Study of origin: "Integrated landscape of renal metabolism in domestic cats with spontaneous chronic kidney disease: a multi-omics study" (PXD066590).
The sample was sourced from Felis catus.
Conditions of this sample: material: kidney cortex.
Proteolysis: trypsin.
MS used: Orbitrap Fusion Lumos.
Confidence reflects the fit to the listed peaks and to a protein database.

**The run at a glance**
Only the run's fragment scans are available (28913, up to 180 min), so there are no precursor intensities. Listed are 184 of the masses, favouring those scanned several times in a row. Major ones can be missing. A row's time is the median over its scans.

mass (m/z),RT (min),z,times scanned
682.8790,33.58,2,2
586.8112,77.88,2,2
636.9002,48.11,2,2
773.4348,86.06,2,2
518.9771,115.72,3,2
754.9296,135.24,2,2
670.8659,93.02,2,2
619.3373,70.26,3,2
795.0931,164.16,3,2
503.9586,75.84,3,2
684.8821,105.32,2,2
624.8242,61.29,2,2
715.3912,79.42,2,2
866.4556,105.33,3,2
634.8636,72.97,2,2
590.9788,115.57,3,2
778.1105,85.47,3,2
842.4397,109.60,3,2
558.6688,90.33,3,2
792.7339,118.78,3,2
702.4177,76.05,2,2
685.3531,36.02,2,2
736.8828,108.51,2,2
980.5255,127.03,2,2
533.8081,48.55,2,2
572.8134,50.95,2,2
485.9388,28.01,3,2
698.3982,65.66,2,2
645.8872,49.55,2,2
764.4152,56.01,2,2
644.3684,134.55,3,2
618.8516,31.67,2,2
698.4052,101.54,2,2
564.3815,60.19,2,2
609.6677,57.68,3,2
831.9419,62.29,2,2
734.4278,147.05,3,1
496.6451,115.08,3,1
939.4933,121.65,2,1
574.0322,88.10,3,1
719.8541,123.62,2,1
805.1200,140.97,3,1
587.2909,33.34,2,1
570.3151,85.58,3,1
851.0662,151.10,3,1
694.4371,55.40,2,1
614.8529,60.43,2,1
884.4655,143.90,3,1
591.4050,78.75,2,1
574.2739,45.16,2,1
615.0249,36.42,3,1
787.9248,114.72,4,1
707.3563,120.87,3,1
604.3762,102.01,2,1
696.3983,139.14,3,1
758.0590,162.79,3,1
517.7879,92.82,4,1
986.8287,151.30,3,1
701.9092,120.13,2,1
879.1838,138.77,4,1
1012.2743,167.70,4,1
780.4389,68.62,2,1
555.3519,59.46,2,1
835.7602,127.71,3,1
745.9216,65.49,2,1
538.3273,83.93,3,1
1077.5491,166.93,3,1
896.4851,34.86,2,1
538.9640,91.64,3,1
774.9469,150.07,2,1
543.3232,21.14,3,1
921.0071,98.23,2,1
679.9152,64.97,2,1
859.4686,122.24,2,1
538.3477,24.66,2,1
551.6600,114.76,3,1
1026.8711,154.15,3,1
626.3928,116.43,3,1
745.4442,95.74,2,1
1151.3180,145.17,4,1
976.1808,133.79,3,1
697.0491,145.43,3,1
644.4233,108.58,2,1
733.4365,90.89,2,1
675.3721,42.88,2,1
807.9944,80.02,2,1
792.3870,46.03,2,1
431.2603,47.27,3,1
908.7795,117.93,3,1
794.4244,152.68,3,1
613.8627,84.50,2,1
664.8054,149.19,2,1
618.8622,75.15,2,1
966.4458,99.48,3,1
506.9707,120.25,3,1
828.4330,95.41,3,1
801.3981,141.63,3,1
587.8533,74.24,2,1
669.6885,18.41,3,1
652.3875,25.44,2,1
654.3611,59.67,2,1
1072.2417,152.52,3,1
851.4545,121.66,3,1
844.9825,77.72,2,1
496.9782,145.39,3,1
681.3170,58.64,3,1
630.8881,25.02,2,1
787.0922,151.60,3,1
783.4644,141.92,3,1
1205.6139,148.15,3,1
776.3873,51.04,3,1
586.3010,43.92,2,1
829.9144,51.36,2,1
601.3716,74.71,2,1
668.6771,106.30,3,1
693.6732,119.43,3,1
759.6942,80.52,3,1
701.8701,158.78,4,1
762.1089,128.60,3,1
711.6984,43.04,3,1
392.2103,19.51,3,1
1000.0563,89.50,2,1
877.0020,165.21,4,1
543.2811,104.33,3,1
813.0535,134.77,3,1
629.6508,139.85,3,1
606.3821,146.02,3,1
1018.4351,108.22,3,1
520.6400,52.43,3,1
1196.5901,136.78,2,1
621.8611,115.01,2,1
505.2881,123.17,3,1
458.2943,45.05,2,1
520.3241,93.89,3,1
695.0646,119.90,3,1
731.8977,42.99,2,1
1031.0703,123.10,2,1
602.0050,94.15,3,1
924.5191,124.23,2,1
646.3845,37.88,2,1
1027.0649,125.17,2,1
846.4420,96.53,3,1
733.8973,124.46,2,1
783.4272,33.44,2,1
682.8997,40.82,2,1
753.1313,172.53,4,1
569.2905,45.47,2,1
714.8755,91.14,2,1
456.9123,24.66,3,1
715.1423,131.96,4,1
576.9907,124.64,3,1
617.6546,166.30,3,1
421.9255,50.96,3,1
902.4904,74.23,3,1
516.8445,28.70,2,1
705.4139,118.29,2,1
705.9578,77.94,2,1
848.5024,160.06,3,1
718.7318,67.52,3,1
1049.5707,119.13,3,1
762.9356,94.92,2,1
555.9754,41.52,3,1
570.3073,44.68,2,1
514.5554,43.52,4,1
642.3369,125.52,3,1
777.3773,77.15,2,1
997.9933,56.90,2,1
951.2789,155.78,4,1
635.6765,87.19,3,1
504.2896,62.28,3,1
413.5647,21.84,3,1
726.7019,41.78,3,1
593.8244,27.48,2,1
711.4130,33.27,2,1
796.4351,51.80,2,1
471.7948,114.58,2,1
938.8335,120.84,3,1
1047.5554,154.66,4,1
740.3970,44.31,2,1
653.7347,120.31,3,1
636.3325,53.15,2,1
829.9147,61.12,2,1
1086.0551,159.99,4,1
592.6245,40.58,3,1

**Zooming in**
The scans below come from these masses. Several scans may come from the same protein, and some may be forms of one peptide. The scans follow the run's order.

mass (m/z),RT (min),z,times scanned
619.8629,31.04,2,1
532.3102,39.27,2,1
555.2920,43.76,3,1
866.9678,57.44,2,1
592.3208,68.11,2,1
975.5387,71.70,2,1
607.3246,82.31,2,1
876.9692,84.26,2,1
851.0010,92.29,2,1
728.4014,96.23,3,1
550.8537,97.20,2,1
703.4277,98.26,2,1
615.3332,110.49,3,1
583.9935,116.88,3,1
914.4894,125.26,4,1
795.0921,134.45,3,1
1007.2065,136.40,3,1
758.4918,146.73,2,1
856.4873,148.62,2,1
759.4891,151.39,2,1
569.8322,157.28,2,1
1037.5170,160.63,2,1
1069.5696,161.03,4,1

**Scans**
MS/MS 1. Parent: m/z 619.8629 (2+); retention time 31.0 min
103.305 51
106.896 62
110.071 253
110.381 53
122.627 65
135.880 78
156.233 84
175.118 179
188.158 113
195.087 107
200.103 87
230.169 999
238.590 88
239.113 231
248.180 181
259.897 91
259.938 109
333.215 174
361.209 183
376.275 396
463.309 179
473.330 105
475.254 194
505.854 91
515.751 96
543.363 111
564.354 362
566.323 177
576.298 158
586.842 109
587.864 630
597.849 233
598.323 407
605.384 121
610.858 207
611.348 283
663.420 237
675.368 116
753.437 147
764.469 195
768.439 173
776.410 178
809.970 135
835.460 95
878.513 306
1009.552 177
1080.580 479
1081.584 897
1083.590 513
Proposed sequence: [TMT6plex]-MNTVTSK[TMT6plex]
Match probability: 0.99
Fragment assignments: [(230.169, "intact tag"), (333.215, "a1"), (361.209, "b1"), (376.275, "y1"), (463.309, "y2"), (475.254, "b2"), (564.354, "y3"), (576.298, "b3"), (610.858, "prec-H2O++"), (611.348, "prec-NH3++"), (663.420, "y4"), (675.368, "b4"), (764.469, "y5"), (776.410, "b5"), (878.513, "y6")]

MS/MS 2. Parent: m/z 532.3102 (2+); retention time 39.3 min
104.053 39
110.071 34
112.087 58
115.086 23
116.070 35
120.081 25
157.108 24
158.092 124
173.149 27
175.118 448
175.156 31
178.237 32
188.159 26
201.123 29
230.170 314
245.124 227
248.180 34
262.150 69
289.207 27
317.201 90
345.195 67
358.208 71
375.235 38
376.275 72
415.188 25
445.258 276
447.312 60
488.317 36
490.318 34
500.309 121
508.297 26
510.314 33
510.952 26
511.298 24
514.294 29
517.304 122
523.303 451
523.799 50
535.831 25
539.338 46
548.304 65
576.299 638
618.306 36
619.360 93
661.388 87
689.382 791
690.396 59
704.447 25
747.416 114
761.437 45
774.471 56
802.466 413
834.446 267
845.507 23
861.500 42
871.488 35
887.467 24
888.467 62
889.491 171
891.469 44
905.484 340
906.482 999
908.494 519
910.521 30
Proposed sequence: [TMT6plex]-SQMLLSR
Match probability: 0.99
Fragment assignments: [(104.053, "Imm-M"), (112.087, "Imm-R-NH3"), (157.108, "y1-H2O"), (158.092, "y1-NH3"), (175.118, "y1"), (201.123, "int. LS"), (230.170, "intact tag"), (245.124, "y2-NH3"), (262.150, "y2"), (289.207, "a1"), (317.201, "b1"), (358.208, "y3-NH3"), (375.235, "y3"), (445.258, "b2"), (488.317, "y4"), (523.303, "prec-H2O++"), (523.799, "prec-NH3++"), (548.304, "a3"), (576.299, "b3"), (619.360, "y5"), (661.388, "a4"), (689.382, "b4"), (747.416, "y6"), (774.471, "a5"), (802.466, "b5"), (861.500, "a6"), (871.488, "b6-H2O"), (889.491, "b6")]

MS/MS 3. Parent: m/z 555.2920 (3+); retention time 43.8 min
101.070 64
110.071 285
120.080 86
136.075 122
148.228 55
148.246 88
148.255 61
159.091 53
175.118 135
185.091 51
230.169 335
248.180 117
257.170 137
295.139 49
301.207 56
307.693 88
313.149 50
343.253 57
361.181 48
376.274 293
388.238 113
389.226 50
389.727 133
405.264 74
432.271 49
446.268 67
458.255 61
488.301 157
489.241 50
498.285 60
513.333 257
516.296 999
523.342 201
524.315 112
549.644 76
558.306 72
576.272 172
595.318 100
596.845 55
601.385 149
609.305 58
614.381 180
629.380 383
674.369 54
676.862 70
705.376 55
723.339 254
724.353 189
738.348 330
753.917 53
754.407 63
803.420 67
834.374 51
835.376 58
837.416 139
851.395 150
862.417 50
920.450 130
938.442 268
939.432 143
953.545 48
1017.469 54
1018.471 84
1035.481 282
Proposed sequence: [TMT6plex]-ASQIPSQFSQGER
Match probability: 0.99
Fragment assignments: [(101.070, "Imm-Q"), (120.080, "Imm-F"), (175.118, "y1"), (185.091, "int. PS"), (230.169, "intact tag"), (295.139, "int. PSQ-H2O"), (301.207, "b1"), (313.149, "int. PSQ"), (361.181, "y3"), (388.238, "b2"), (488.301, "a3"), (489.241, "y4"), (498.285, "b3-H2O"), (516.296, "b3"), (576.272, "y5"), (601.385, "a4"), (629.380, "b4"), (723.339, "y6"), (834.374, "y7-NH3"), (851.395, "y7"), (1017.469, "y9-H2O"), (1035.481, "y9")]
Likely also present: [TMT6plex]-ESYEVTLTHK[TMT6plex] (3+, m/z 555.65): y1 376.274, y2 513.333, b3 609.305, y3 614.381, b4 738.348, b5 837.416

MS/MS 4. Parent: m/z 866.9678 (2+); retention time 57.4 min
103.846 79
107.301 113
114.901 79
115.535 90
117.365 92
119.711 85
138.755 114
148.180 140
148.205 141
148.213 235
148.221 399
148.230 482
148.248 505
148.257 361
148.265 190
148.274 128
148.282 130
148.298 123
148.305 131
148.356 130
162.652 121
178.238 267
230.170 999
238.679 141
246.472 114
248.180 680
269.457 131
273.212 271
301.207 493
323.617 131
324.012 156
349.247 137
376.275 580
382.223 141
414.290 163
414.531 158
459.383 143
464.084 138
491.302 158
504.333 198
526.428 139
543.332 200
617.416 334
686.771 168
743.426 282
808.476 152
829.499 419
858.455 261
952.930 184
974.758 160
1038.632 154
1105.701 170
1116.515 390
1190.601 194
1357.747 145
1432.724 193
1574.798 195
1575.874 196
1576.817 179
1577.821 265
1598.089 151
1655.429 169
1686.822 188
Proposed sequence: [TMT6plex]-ALENC[Carbamidomethyl]SPDLQK[TMT6plex]
Match probability: 0.99
Fragment assignments: [(230.170, "intact tag"), (273.212, "a1"), (301.207, "b1"), (376.275, "y1"), (414.290, "b2"), (504.333, "y2"), (543.332, "b3"), (617.416, "y3"), (829.499, "y5"), (858.455, "prec-NH3++"), (1116.515, "b8"), (1190.601, "y8"), (1432.724, "y10")]

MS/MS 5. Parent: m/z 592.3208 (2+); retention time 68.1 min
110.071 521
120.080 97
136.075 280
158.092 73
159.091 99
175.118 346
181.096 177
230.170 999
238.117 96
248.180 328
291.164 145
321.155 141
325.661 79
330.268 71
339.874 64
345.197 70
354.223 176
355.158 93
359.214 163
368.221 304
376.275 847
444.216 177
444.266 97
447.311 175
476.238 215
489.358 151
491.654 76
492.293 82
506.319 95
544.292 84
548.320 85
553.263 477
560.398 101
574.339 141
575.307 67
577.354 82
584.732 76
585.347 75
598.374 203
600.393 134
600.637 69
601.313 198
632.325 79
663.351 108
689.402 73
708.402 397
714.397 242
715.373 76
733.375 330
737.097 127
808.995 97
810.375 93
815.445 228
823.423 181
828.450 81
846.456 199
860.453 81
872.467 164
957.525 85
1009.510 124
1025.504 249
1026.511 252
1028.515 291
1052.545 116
Proposed sequence: [TMT6plex]-MDVGTIYR
Match probability: 0.99
Fragment assignments: [(136.075, "Imm-Y"), (158.092, "y1-NH3"), (175.118, "y1"), (230.170, "intact tag"), (321.155, "y2-NH3"), (476.238, "b2"), (575.307, "b3"), (632.325, "b4"), (708.402, "y6"), (715.373, "b5-H2O"), (733.375, "b5"), (823.423, "y7"), (828.450, "b6-H2O"), (846.456, "b6"), (1009.510, "b7")]

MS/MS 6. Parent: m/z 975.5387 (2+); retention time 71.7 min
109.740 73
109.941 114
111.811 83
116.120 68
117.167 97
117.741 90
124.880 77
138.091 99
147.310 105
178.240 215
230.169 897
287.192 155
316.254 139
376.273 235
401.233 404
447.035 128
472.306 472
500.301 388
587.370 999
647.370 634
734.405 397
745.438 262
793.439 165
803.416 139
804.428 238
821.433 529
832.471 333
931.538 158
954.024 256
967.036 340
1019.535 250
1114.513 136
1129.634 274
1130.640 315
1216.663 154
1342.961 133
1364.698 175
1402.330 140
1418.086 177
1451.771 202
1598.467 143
Proposed sequence: [TMT6plex]-GNVFSSPTVSGTPNK[TMT6plex]
Match probability: 0.99
Fragment assignments: [(230.169, "intact tag"), (287.192, "b1"), (376.273, "y1"), (401.233, "b2"), (472.306, "a3"), (500.301, "b3"), (587.370, "y3"), (647.370, "b4"), (734.405, "b5"), (745.438, "y5"), (793.439, "a6"), (803.416, "b6-H2O"), (821.433, "b6"), (832.471, "y6"), (931.538, "y7"), (1019.535, "b8"), (1129.634, "y9"), (1130.640, "y9 iso1"), (1216.663, "y10")]

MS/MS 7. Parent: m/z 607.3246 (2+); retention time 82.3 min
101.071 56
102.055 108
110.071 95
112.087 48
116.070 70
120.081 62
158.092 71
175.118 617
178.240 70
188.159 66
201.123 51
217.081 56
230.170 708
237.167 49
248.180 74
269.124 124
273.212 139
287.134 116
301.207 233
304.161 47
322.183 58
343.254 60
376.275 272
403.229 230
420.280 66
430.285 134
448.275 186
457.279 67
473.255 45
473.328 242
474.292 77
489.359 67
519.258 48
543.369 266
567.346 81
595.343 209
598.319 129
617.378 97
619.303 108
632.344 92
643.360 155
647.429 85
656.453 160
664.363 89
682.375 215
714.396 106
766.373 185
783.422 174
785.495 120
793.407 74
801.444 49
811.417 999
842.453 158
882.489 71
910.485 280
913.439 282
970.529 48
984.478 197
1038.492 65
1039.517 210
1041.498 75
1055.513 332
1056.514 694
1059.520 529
Proposed sequence: [TMT6plex]-AFFSEVER
Match probability: 0.99
Fragment assignments: [(102.055, "Imm-E"), (112.087, "Imm-R-NH3"), (120.081, "Imm-F"), (158.092, "y1-NH3"), (175.118, "y1"), (217.081, "int. SE"), (230.170, "intact tag"), (273.212, "a1"), (287.134, "y2-NH3"), (301.207, "b1"), (304.161, "y2"), (403.229, "y3"), (420.280, "a2"), (448.275, "b2"), (567.346, "a3"), (595.343, "b3"), (598.319, "prec-H2O++"), (619.303, "y5"), (664.363, "b4-H2O"), (682.375, "b4"), (766.373, "y6"), (783.422, "a5"), (793.407, "b5-H2O"), (811.417, "b5"), (882.489, "a6"), (910.485, "b6"), (913.439, "y7"), (1039.517, "b7")]

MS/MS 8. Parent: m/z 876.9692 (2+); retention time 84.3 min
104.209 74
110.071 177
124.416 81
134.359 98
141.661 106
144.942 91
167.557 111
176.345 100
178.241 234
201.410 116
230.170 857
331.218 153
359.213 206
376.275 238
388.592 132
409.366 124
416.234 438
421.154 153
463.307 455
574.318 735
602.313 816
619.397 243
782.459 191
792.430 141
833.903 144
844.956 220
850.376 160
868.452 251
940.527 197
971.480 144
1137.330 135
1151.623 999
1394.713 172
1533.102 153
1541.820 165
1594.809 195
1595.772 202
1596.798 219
Proposed sequence: [TMT6plex]-EGWPNSAYGVSK[TMT6plex]
Match probability: 0.99
Fragment assignments: [(230.170, "intact tag"), (331.218, "a1"), (359.213, "b1"), (376.275, "y1"), (416.234, "b2"), (463.307, "y2"), (574.318, "a3"), (602.313, "b3"), (619.397, "y4"), (782.459, "y5"), (868.452, "prec-NH3++"), (940.527, "y7"), (971.480, "b7"), (1151.623, "y9"), (1394.713, "y11")]

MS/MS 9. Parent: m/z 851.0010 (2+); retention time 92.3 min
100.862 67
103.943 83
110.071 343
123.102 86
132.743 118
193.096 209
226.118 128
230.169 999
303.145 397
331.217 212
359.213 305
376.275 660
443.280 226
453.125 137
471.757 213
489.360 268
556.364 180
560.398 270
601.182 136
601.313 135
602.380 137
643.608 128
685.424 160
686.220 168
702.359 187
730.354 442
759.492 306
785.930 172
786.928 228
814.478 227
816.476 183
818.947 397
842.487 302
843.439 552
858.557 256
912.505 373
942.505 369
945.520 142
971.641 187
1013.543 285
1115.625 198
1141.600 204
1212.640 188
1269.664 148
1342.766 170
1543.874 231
Proposed sequence: [TMT6plex]-EQNELVAQALK[TMT6plex]
Match probability: 0.99
Fragment assignments: [(230.169, "intact tag"), (331.217, "a1"), (359.213, "b1"), (376.275, "y1"), (489.360, "y2"), (560.398, "y3"), (601.313, "b3"), (702.359, "a4"), (730.354, "b4"), (759.492, "y5"), (842.487, "prec-NH3++"), (843.439, "b5"), (858.557, "y6"), (942.505, "b6"), (971.641, "y7"), (1013.543, "b7"), (1141.600, "b8"), (1212.640, "b9")]

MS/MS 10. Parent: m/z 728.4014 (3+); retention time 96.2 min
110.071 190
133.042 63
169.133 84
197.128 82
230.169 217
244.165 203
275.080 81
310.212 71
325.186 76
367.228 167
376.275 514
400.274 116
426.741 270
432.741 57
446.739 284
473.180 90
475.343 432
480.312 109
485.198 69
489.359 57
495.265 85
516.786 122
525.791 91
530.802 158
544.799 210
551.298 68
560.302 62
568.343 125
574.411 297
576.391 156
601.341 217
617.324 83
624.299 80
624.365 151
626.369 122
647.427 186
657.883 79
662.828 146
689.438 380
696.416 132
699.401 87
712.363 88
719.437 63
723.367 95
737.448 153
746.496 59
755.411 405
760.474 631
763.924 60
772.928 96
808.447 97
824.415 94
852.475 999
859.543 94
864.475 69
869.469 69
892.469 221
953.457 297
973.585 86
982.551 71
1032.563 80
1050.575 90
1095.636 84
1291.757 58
Proposed sequence: [TMT6plex]-HIGSIDPTC[Carbamidomethyl]NVADVVK[TMT6plex]
Match probability: 0.99
Fragment assignments: [(110.071, "Imm-H"), (133.042, "Imm-C(cam)"), (230.169, "intact tag"), (275.080, "int. C[Carbamidomethyl]N"), (367.228, "b1"), (376.275, "y1"), (426.741, "b6++"), (473.180, "int. PTC[Carbamidomethyl]N"), (475.343, "y2"), (480.312, "b2"), (516.786, "b8-H2O++"), (525.791, "b8++"), (574.411, "y3"), (624.365, "b4"), (662.828, "b10++"), (689.438, "y4"), (712.363, "b11++"), (719.437, "b5-H2O"), (737.448, "b5"), (760.474, "y5"), (852.475, "b6"), (859.543, "y6"), (973.585, "y7"), (1032.563, "b8-H2O"), (1050.575, "b8")]

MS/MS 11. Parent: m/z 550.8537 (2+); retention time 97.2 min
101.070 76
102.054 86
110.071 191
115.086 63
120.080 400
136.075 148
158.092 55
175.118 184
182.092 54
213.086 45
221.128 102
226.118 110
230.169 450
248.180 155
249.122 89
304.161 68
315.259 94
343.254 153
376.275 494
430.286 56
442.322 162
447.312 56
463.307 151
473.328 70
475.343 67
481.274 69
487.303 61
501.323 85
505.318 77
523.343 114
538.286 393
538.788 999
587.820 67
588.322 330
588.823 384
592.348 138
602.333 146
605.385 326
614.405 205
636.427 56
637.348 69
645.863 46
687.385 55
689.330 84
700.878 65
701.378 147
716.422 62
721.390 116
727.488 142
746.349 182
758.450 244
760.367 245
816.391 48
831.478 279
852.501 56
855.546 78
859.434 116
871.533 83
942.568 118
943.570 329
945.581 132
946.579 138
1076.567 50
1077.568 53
Proposed sequence: [TMT6plex]-ISALLQAR
Match probability: 0.90
Fragment assignments: [(101.070, "Imm-Q"), (158.092, "y1-NH3"), (175.118, "y1"), (230.169, "intact tag"), (315.259, "a1"), (343.254, "b1"), (430.286, "b2"), (473.328, "a3"), (487.303, "y4"), (501.323, "b3"), (614.405, "b4"), (727.488, "b5"), (758.450, "y7"), (855.546, "b6")]

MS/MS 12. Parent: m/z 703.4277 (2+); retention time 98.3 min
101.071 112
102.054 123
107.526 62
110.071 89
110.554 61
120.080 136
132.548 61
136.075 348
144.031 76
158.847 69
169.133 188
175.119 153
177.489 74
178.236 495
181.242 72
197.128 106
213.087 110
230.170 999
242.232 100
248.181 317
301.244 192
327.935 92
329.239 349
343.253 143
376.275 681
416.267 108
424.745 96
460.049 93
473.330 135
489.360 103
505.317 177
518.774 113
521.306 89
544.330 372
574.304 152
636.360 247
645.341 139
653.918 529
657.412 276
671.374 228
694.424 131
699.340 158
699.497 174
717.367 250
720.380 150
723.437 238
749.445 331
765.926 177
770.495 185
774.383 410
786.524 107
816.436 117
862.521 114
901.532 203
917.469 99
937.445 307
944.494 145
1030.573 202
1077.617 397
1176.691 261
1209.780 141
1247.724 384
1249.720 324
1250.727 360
Proposed sequence: [TMT6plex]-VSQIIMEK[TMT6plex]
Match probability: 0.99
Fragment assignments: [(101.071, "Imm-Q"), (102.054, "Imm-E"), (230.170, "intact tag"), (301.244, "a1"), (329.239, "b1"), (376.275, "y1"), (416.267, "b2"), (505.317, "y2"), (544.330, "b3"), (636.360, "y3"), (657.412, "b4"), (694.424, "prec-H2O++"), (749.445, "y4"), (770.495, "b5"), (862.521, "y5"), (901.532, "b6"), (1030.573, "b7"), (1077.617, "y7")]

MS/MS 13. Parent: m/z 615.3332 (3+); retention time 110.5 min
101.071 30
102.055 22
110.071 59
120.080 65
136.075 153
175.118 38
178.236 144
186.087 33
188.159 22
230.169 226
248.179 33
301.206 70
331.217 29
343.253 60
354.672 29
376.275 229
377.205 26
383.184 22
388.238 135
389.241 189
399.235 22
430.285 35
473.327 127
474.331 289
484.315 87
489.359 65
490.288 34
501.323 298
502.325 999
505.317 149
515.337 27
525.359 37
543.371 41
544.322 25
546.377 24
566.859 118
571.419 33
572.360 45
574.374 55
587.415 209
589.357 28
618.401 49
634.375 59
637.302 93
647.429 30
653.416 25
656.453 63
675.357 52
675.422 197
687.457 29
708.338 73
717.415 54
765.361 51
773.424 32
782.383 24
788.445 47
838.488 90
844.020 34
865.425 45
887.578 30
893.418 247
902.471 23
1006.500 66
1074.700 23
Proposed sequence: [TMT6plex]-DYEAGQLYGLEK[TMT6plex]
Match probability: 0.99
Fragment assignments: [(101.071, "Imm-Q"), (102.055, "Imm-E"), (136.075, "Imm-Y"), (230.169, "intact tag"), (376.275, "y1"), (505.317, "y2"), (618.401, "y3"), (637.302, "b3"), (675.422, "y4"), (708.338, "b4"), (765.361, "b5"), (838.488, "y5"), (865.425, "a6"), (893.418, "b6"), (1006.500, "b7")]

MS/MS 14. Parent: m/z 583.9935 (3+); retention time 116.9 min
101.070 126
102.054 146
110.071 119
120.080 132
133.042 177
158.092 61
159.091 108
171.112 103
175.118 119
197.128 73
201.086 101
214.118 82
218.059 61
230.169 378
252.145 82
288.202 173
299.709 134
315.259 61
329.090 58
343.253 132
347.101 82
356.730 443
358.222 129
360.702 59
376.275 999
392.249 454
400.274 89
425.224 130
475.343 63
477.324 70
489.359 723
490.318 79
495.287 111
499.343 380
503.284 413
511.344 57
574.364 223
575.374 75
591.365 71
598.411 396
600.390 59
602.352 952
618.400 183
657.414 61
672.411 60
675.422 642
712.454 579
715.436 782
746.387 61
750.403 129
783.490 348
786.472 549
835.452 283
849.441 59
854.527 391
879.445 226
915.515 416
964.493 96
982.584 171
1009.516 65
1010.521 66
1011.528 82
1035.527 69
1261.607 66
Proposed sequence: [TMT6plex]-LC[Carbamidomethyl]VIAEC[Carbamidomethyl]GELK[TMT6plex]
Match probability: 0.99
Fragment assignments: [(102.054, "Imm-E"), (133.042, "Imm-C(cam)"), (201.086, "int. AE"), (218.059, "int. C[Carbamidomethyl]G"), (230.169, "intact tag"), (315.259, "a1"), (329.090, "int. EC[Carbamidomethyl]G-H2O"), (343.253, "b1"), (347.101, "int. EC[Carbamidomethyl]G"), (376.275, "y1"), (489.359, "y2"), (503.284, "b2"), (600.390, "y3-H2O"), (602.352, "b3"), (618.400, "y3"), (657.414, "y4-H2O"), (675.422, "y4"), (715.436, "b4"), (786.472, "b5"), (835.452, "y5"), (915.515, "b6"), (964.493, "y6"), (1035.527, "y7"), (1261.607, "b9")]

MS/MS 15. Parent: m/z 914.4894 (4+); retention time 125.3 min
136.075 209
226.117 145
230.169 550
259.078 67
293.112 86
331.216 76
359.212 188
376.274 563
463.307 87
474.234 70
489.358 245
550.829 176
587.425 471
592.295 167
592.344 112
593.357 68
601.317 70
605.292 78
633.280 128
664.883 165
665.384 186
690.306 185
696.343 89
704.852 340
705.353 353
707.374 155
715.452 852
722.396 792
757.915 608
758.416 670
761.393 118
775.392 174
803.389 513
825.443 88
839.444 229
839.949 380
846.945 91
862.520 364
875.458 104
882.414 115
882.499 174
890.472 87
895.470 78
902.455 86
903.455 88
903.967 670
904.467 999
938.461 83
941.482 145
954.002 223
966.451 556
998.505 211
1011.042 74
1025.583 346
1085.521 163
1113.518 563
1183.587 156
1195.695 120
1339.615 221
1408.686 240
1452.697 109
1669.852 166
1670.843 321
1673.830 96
Proposed sequence: [TMT6plex]-K[TMT6plex]PPTMSIDDAYEVLNLPQGQGPHDESK[TMT6plex] via the M+1 peak
Match probability: 0.80
Lower-ranked matches: [TMT6plex]-K[TMT6plex]PPTMSIDDAYEVLN[Deamidated]LPQGQGPHDESK[TMT6plex], probability 0.10
Fragment assignments for the leading candidate: [(136.075, "Imm-Y"), (230.169, "intact tag"), (376.274, "y1"), (463.307, "y2"), (550.829, "b6++"), (587.425, "b1"), (592.295, "y9++"), (592.344, "y3"), (664.883, "b8++"), (665.384, "b8++ iso1"), (696.343, "y11-NH3++"), (704.852, "y11++"), (705.353, "y11++ iso1"), (707.374, "y4"), (722.396, "b9++"), (757.915, "b10++"), (758.416, "b10++ iso1"), (761.393, "y12++"), (839.444, "b11++"), (839.949, "b11++ iso1"), (903.967, "b12++"), (904.467, "b12++ iso1"), (941.482, "y6"), (998.505, "y7"), (1183.587, "y9"), (1408.686, "y11")]

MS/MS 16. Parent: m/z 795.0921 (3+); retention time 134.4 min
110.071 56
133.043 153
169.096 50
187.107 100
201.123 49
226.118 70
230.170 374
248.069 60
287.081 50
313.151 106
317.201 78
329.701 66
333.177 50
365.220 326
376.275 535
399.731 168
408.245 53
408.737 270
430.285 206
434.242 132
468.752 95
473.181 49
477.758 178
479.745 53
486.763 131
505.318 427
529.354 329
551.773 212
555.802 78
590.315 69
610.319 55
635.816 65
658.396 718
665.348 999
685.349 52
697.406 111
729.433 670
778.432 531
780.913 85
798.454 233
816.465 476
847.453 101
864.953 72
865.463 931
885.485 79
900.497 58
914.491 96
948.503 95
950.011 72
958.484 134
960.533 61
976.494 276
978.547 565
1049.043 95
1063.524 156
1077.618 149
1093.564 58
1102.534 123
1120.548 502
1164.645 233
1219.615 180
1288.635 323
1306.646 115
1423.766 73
Proposed sequence: [TMT6plex]-SLVEASC[Carbamidomethyl]SGVSVLSLC[Carbamidomethyl]EK[TMT6plex]
Match probability: 0.99
Fragment assignments: [(133.043, "Imm-C(cam)"), (169.096, "int. VS-H2O"), (187.107, "int. VS"), (201.123, "int. LS"), (230.170, "intact tag"), (248.069, "int. SC[Carbamidomethyl]"), (317.201, "b1"), (333.177, "y3++"), (376.275, "y1"), (430.285, "b2"), (505.318, "y2"), (529.354, "b3"), (658.396, "b4"), (665.348, "y3"), (729.433, "b5"), (778.432, "y4"), (798.454, "b6-H2O"), (816.465, "b6"), (847.453, "y5-H2O"), (865.463, "y5"), (948.503, "a7"), (958.484, "b7-H2O"), (960.533, "y6-H2O"), (976.494, "b7"), (978.547, "y6"), (1063.524, "b8"), (1077.618, "y7"), (1102.534, "b9-H2O"), (1120.548, "b9"), (1164.645, "y8"), (1219.615, "b10"), (1288.635, "b11-H2O"), (1306.646, "b11")]

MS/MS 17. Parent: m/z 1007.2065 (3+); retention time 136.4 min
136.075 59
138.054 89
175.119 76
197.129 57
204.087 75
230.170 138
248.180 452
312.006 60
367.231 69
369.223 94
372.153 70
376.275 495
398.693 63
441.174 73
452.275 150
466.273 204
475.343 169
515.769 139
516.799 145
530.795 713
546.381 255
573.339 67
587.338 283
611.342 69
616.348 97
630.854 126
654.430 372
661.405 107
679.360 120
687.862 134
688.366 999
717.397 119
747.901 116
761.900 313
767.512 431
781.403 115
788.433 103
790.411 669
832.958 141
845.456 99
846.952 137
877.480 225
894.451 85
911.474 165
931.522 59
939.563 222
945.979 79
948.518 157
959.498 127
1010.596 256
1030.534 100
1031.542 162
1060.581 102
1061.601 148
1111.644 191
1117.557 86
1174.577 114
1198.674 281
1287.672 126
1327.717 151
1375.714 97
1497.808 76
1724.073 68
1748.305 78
Proposed sequence: unassigned

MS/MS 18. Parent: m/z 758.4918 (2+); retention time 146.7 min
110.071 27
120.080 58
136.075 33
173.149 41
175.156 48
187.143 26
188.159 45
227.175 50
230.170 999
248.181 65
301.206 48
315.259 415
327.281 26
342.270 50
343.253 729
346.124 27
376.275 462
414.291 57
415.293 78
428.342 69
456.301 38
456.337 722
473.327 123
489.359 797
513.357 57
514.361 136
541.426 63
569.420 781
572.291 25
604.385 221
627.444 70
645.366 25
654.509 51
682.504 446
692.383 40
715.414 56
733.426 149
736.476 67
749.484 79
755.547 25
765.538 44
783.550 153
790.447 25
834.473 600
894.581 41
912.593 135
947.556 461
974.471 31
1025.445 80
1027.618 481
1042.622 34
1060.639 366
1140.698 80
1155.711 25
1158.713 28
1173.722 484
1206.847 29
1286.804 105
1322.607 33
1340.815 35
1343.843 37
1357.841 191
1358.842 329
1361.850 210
Proposed sequence: [TMT6plex]-ILLITEDLK[TMT6plex]
Match probability: 0.99
Fragment assignments: [(227.175, "int. LL"), (230.170, "intact tag"), (315.259, "a1"), (343.253, "b1"), (346.124, "int. TED"), (376.275, "y1"), (428.342, "a2"), (456.337, "b2"), (489.359, "y2"), (541.426, "a3"), (569.420, "b3"), (604.385, "y3"), (654.509, "a4"), (682.504, "b4"), (715.414, "y4-H2O"), (733.426, "y4"), (749.484, "prec-H2O++"), (765.538, "b5-H2O"), (783.550, "b5"), (834.473, "y5"), (894.581, "b6-H2O"), (912.593, "b6"), (947.556, "y6"), (1027.618, "b7"), (1042.622, "y7-H2O"), (1060.639, "y7"), (1140.698, "b8"), (1155.711, "y8-H2O"), (1173.722, "y8")]

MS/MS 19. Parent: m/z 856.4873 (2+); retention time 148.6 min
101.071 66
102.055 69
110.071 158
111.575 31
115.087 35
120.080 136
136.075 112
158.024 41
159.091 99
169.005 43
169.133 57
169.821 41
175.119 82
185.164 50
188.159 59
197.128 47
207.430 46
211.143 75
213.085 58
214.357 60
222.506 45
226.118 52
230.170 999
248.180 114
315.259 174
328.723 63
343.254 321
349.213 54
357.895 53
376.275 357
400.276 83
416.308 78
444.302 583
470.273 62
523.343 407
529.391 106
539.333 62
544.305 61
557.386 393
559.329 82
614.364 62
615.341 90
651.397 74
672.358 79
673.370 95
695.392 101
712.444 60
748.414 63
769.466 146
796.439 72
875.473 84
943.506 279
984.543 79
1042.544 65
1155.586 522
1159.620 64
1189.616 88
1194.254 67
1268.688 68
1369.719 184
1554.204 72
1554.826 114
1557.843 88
Proposed sequence: [TMT6plex]-ITLPDFTGDFK[TMT6plex]
Match probability: 0.99
Fragment assignments: [(120.080, "Imm-F"), (211.143, "int. LP"), (213.085, "int. PD"), (230.170, "intact tag"), (315.259, "a1"), (343.254, "b1"), (376.275, "y1"), (416.308, "a2"), (444.302, "b2"), (523.343, "y2"), (529.391, "a3"), (557.386, "b3"), (695.392, "y4"), (769.466, "b5"), (796.439, "y5"), (943.506, "y6"), (1155.586, "y8"), (1369.719, "y10")]

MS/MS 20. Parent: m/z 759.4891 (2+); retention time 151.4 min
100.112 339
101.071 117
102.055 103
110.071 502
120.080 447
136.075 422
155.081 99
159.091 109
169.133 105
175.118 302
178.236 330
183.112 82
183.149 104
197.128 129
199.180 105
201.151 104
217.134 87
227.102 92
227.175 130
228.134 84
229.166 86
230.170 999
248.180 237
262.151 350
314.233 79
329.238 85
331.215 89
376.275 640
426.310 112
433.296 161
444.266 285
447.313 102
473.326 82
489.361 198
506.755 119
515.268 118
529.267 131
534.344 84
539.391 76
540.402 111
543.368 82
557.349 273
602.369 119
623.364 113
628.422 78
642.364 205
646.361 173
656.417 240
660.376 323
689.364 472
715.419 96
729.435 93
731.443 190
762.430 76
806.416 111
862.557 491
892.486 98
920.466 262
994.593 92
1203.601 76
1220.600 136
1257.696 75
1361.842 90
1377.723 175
Proposed sequence: [TMT6plex]-VDLVPYLLK[TMT6plex]
Match probability: 0.99
Fragment assignments: [(136.075, "Imm-Y"), (230.170, "intact tag"), (329.238, "b1"), (376.275, "y1"), (444.266, "b2"), (489.361, "y2"), (557.349, "b3"), (628.422, "a4"), (656.417, "b4"), (862.557, "y5")]

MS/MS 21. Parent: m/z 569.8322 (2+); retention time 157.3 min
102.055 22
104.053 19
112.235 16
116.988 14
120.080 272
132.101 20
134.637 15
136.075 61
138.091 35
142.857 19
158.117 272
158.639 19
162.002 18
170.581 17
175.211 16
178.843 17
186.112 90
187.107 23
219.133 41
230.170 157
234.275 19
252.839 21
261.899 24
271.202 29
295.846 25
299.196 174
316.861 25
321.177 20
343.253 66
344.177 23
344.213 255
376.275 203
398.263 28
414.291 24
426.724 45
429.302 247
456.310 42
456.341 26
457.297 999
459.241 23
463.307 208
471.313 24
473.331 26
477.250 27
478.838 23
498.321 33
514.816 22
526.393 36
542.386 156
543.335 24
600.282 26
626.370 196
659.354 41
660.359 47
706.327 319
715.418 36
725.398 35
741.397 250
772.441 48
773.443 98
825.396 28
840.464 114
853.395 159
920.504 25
Proposed sequence: no peptide assigned

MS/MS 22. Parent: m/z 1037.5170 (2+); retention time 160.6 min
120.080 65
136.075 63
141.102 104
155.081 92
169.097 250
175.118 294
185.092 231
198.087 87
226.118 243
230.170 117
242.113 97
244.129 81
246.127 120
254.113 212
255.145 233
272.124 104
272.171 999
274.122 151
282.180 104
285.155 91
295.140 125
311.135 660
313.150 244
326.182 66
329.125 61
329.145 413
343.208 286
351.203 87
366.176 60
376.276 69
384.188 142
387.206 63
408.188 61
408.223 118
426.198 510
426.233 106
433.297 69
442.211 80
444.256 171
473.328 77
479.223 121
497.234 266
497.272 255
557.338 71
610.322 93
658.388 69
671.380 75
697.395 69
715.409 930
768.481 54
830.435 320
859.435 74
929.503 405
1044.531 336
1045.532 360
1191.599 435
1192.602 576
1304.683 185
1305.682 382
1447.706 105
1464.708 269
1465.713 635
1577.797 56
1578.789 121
Proposed sequence: [Acetyl]-AASGPALC[Carbamidomethyl]LFDVDGTLTAPR
Match probability: 0.99
Fragment assignments: [(120.080, "Imm-F"), (141.102, "int. PA-CO"), (155.081, "int. GP"), (169.097, "int. PA"), (175.118, "y1"), (185.092, "b2"), (226.118, "int. GPA"), (242.113, "int. SGP"), (244.129, "a3"), (246.127, "int. LC[Carbamidomethyl]-CO"), (254.113, "b3-H2O"), (255.145, "y2-NH3"), (272.124, "b3"), (272.171, "y2"), (274.122, "int. LC[Carbamidomethyl]"), (282.180, "int. PAL"), (311.135, "b4-H2O"), (313.150, "int. ASGP"), (326.182, "y3-NH3"), (329.145, "b4"), (343.208, "y3"), (387.206, "int. LC[Carbamidomethyl]L"), (408.188, "b5-H2O"), (426.198, "b5"), (442.211, "int. PALC[Carbamidomethyl]"), (444.256, "y4"), (479.223, "b6-H2O"), (497.234, "b6"), (557.338, "y5"), (610.322, "b7"), (658.388, "y6"), (697.395, "y7-H2O"), (715.409, "y7"), (830.435, "y8"), (929.503, "y9"), (1044.531, "y10"), (1045.532, "y10 iso1"), (1191.599, "y11"), (1192.602, "y11 iso1"), (1304.683, "y12"), (1464.708, "y13"), (1577.797, "y14")]

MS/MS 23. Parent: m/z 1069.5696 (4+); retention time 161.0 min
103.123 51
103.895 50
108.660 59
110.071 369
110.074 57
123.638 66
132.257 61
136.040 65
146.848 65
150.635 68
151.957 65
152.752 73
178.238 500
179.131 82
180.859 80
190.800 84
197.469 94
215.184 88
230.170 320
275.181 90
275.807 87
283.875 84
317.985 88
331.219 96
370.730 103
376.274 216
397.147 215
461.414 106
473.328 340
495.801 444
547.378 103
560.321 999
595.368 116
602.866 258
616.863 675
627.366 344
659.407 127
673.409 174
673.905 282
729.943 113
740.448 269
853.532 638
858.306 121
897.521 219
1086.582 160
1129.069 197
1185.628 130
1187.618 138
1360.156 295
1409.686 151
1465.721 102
Proposed sequence: [TMT6plex]-TPAQLLHEIILVDDDSDFDDLK[TMT6plex]GELEEYVQK[TMT6plex]
Match probability: 0.90
Fragment assignments: [(110.071, "Imm-H"), (230.170, "intact tag"), (331.219, "b1"), (376.274, "y1"), (495.801, "b7++"), (560.321, "b8++"), (616.863, "b9++"), (627.366, "b4"), (673.409, "b10++"), (673.905, "b10++ iso1"), (729.943, "b11++"), (740.448, "b5"), (853.532, "b6"), (897.521, "y11++"), (1465.721, "y21++")]

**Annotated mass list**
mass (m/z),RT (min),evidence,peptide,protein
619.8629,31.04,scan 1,[TMT6plex]-MNTVTSK[TMT6plex],ATP6V1C2
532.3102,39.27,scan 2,[TMT6plex]-SQMLLSR,NIPSNAP1
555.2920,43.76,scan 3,[TMT6plex]-ASQIPSQFSQGER,PM20D1
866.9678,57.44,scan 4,[TMT6plex]-ALENC[Carbamidomethyl]SPDLQK[TMT6plex],CBR3
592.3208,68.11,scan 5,[TMT6plex]-MDVGTIYR,DYSF
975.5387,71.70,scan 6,[TMT6plex]-GNVFSSPTVSGTPNK[TMT6plex],CALD1
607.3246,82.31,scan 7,[TMT6plex]-AFFSEVER,PA2G4
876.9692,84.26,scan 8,[TMT6plex]-EGWPNSAYGVSK[TMT6plex],CBR3
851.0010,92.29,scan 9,[TMT6plex]-EQNELVAQALK[TMT6plex],DNAJC13
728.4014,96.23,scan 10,[TMT6plex]-HIGSIDPTC[Carbamidomethyl]NVADVVK[TMT6plex],PDK3
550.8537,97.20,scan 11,[TMT6plex]-ISALLQAR,PM20D1
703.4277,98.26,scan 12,[TMT6plex]-VSQIIMEK[TMT6plex],PSIP1
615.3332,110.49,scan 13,[TMT6plex]-DYEAGQLYGLEK[TMT6plex],LARP1
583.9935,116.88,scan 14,[TMT6plex]-LC[Carbamidomethyl]VIAEC[Carbamidomethyl]GELK[TMT6plex],PPID
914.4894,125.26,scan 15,[TMT6plex]-K[TMT6plex]PPTMSIDDAYEVLNLPQGQGPHDESK[TMT6plex] via the M+1 peak (uncertain),DNAJC13
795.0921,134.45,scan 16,[TMT6plex]-SLVEASC[Carbamidomethyl]SGVSVLSLC[Carbamidomethyl]EK[TMT6plex],PA2G4
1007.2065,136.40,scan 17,unknown,-
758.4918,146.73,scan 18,[TMT6plex]-ILLITEDLK[TMT6plex],PPID
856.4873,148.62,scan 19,[TMT6plex]-ITLPDFTGDFK[TMT6plex],LBP
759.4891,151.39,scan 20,[TMT6plex]-VDLVPYLLK[TMT6plex],DNAJC13
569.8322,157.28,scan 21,unknown,-
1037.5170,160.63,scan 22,[Acetyl]-AASGPALC[Carbamidomethyl]LFDVDGTLTAPR,PMM2
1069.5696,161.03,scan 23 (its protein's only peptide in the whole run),[TMT6plex]-TPAQLLHEIILVDDDSDFDDLK[TMT6plex]GELEEYVQK[TMT6plex],GALNT11 (rests on one peptide)

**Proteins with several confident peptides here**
- Scans 3 and 11: 2 peptides of Peptidase M20 dimerisation domain-containing protein (PM20D1, A0ABI7XTH0). These scans cover residues 36-48 and 202-209 of its 503 residues.
- Scans 4 and 8: 2 peptides of Carbonyl reductase (NADPH) (CBR3, A0ABI8AHP1). These scans cover residues 146-156 and 187-198 of its 277 residues.
- Scans 7 and 16: 2 peptides of Peptidase M24 domain-containing protein (PA2G4, A0ABI7ZN17). These scans cover residues 34-51 and 264-271 of its 285 residues.
- Scans 9, 15 and 20: 3 peptides of J domain-containing protein (DNAJC13, A0ABI8A840). These scans cover residues 1299-1325 and 2126-2145 of its 2249 residues.
- Scans 14 and 18: 2 peptides of Peptidyl-prolyl cis-trans isomerase D (PPID, G3XEW7). These scans cover residues 175-185 and 219-227 of its 370 residues.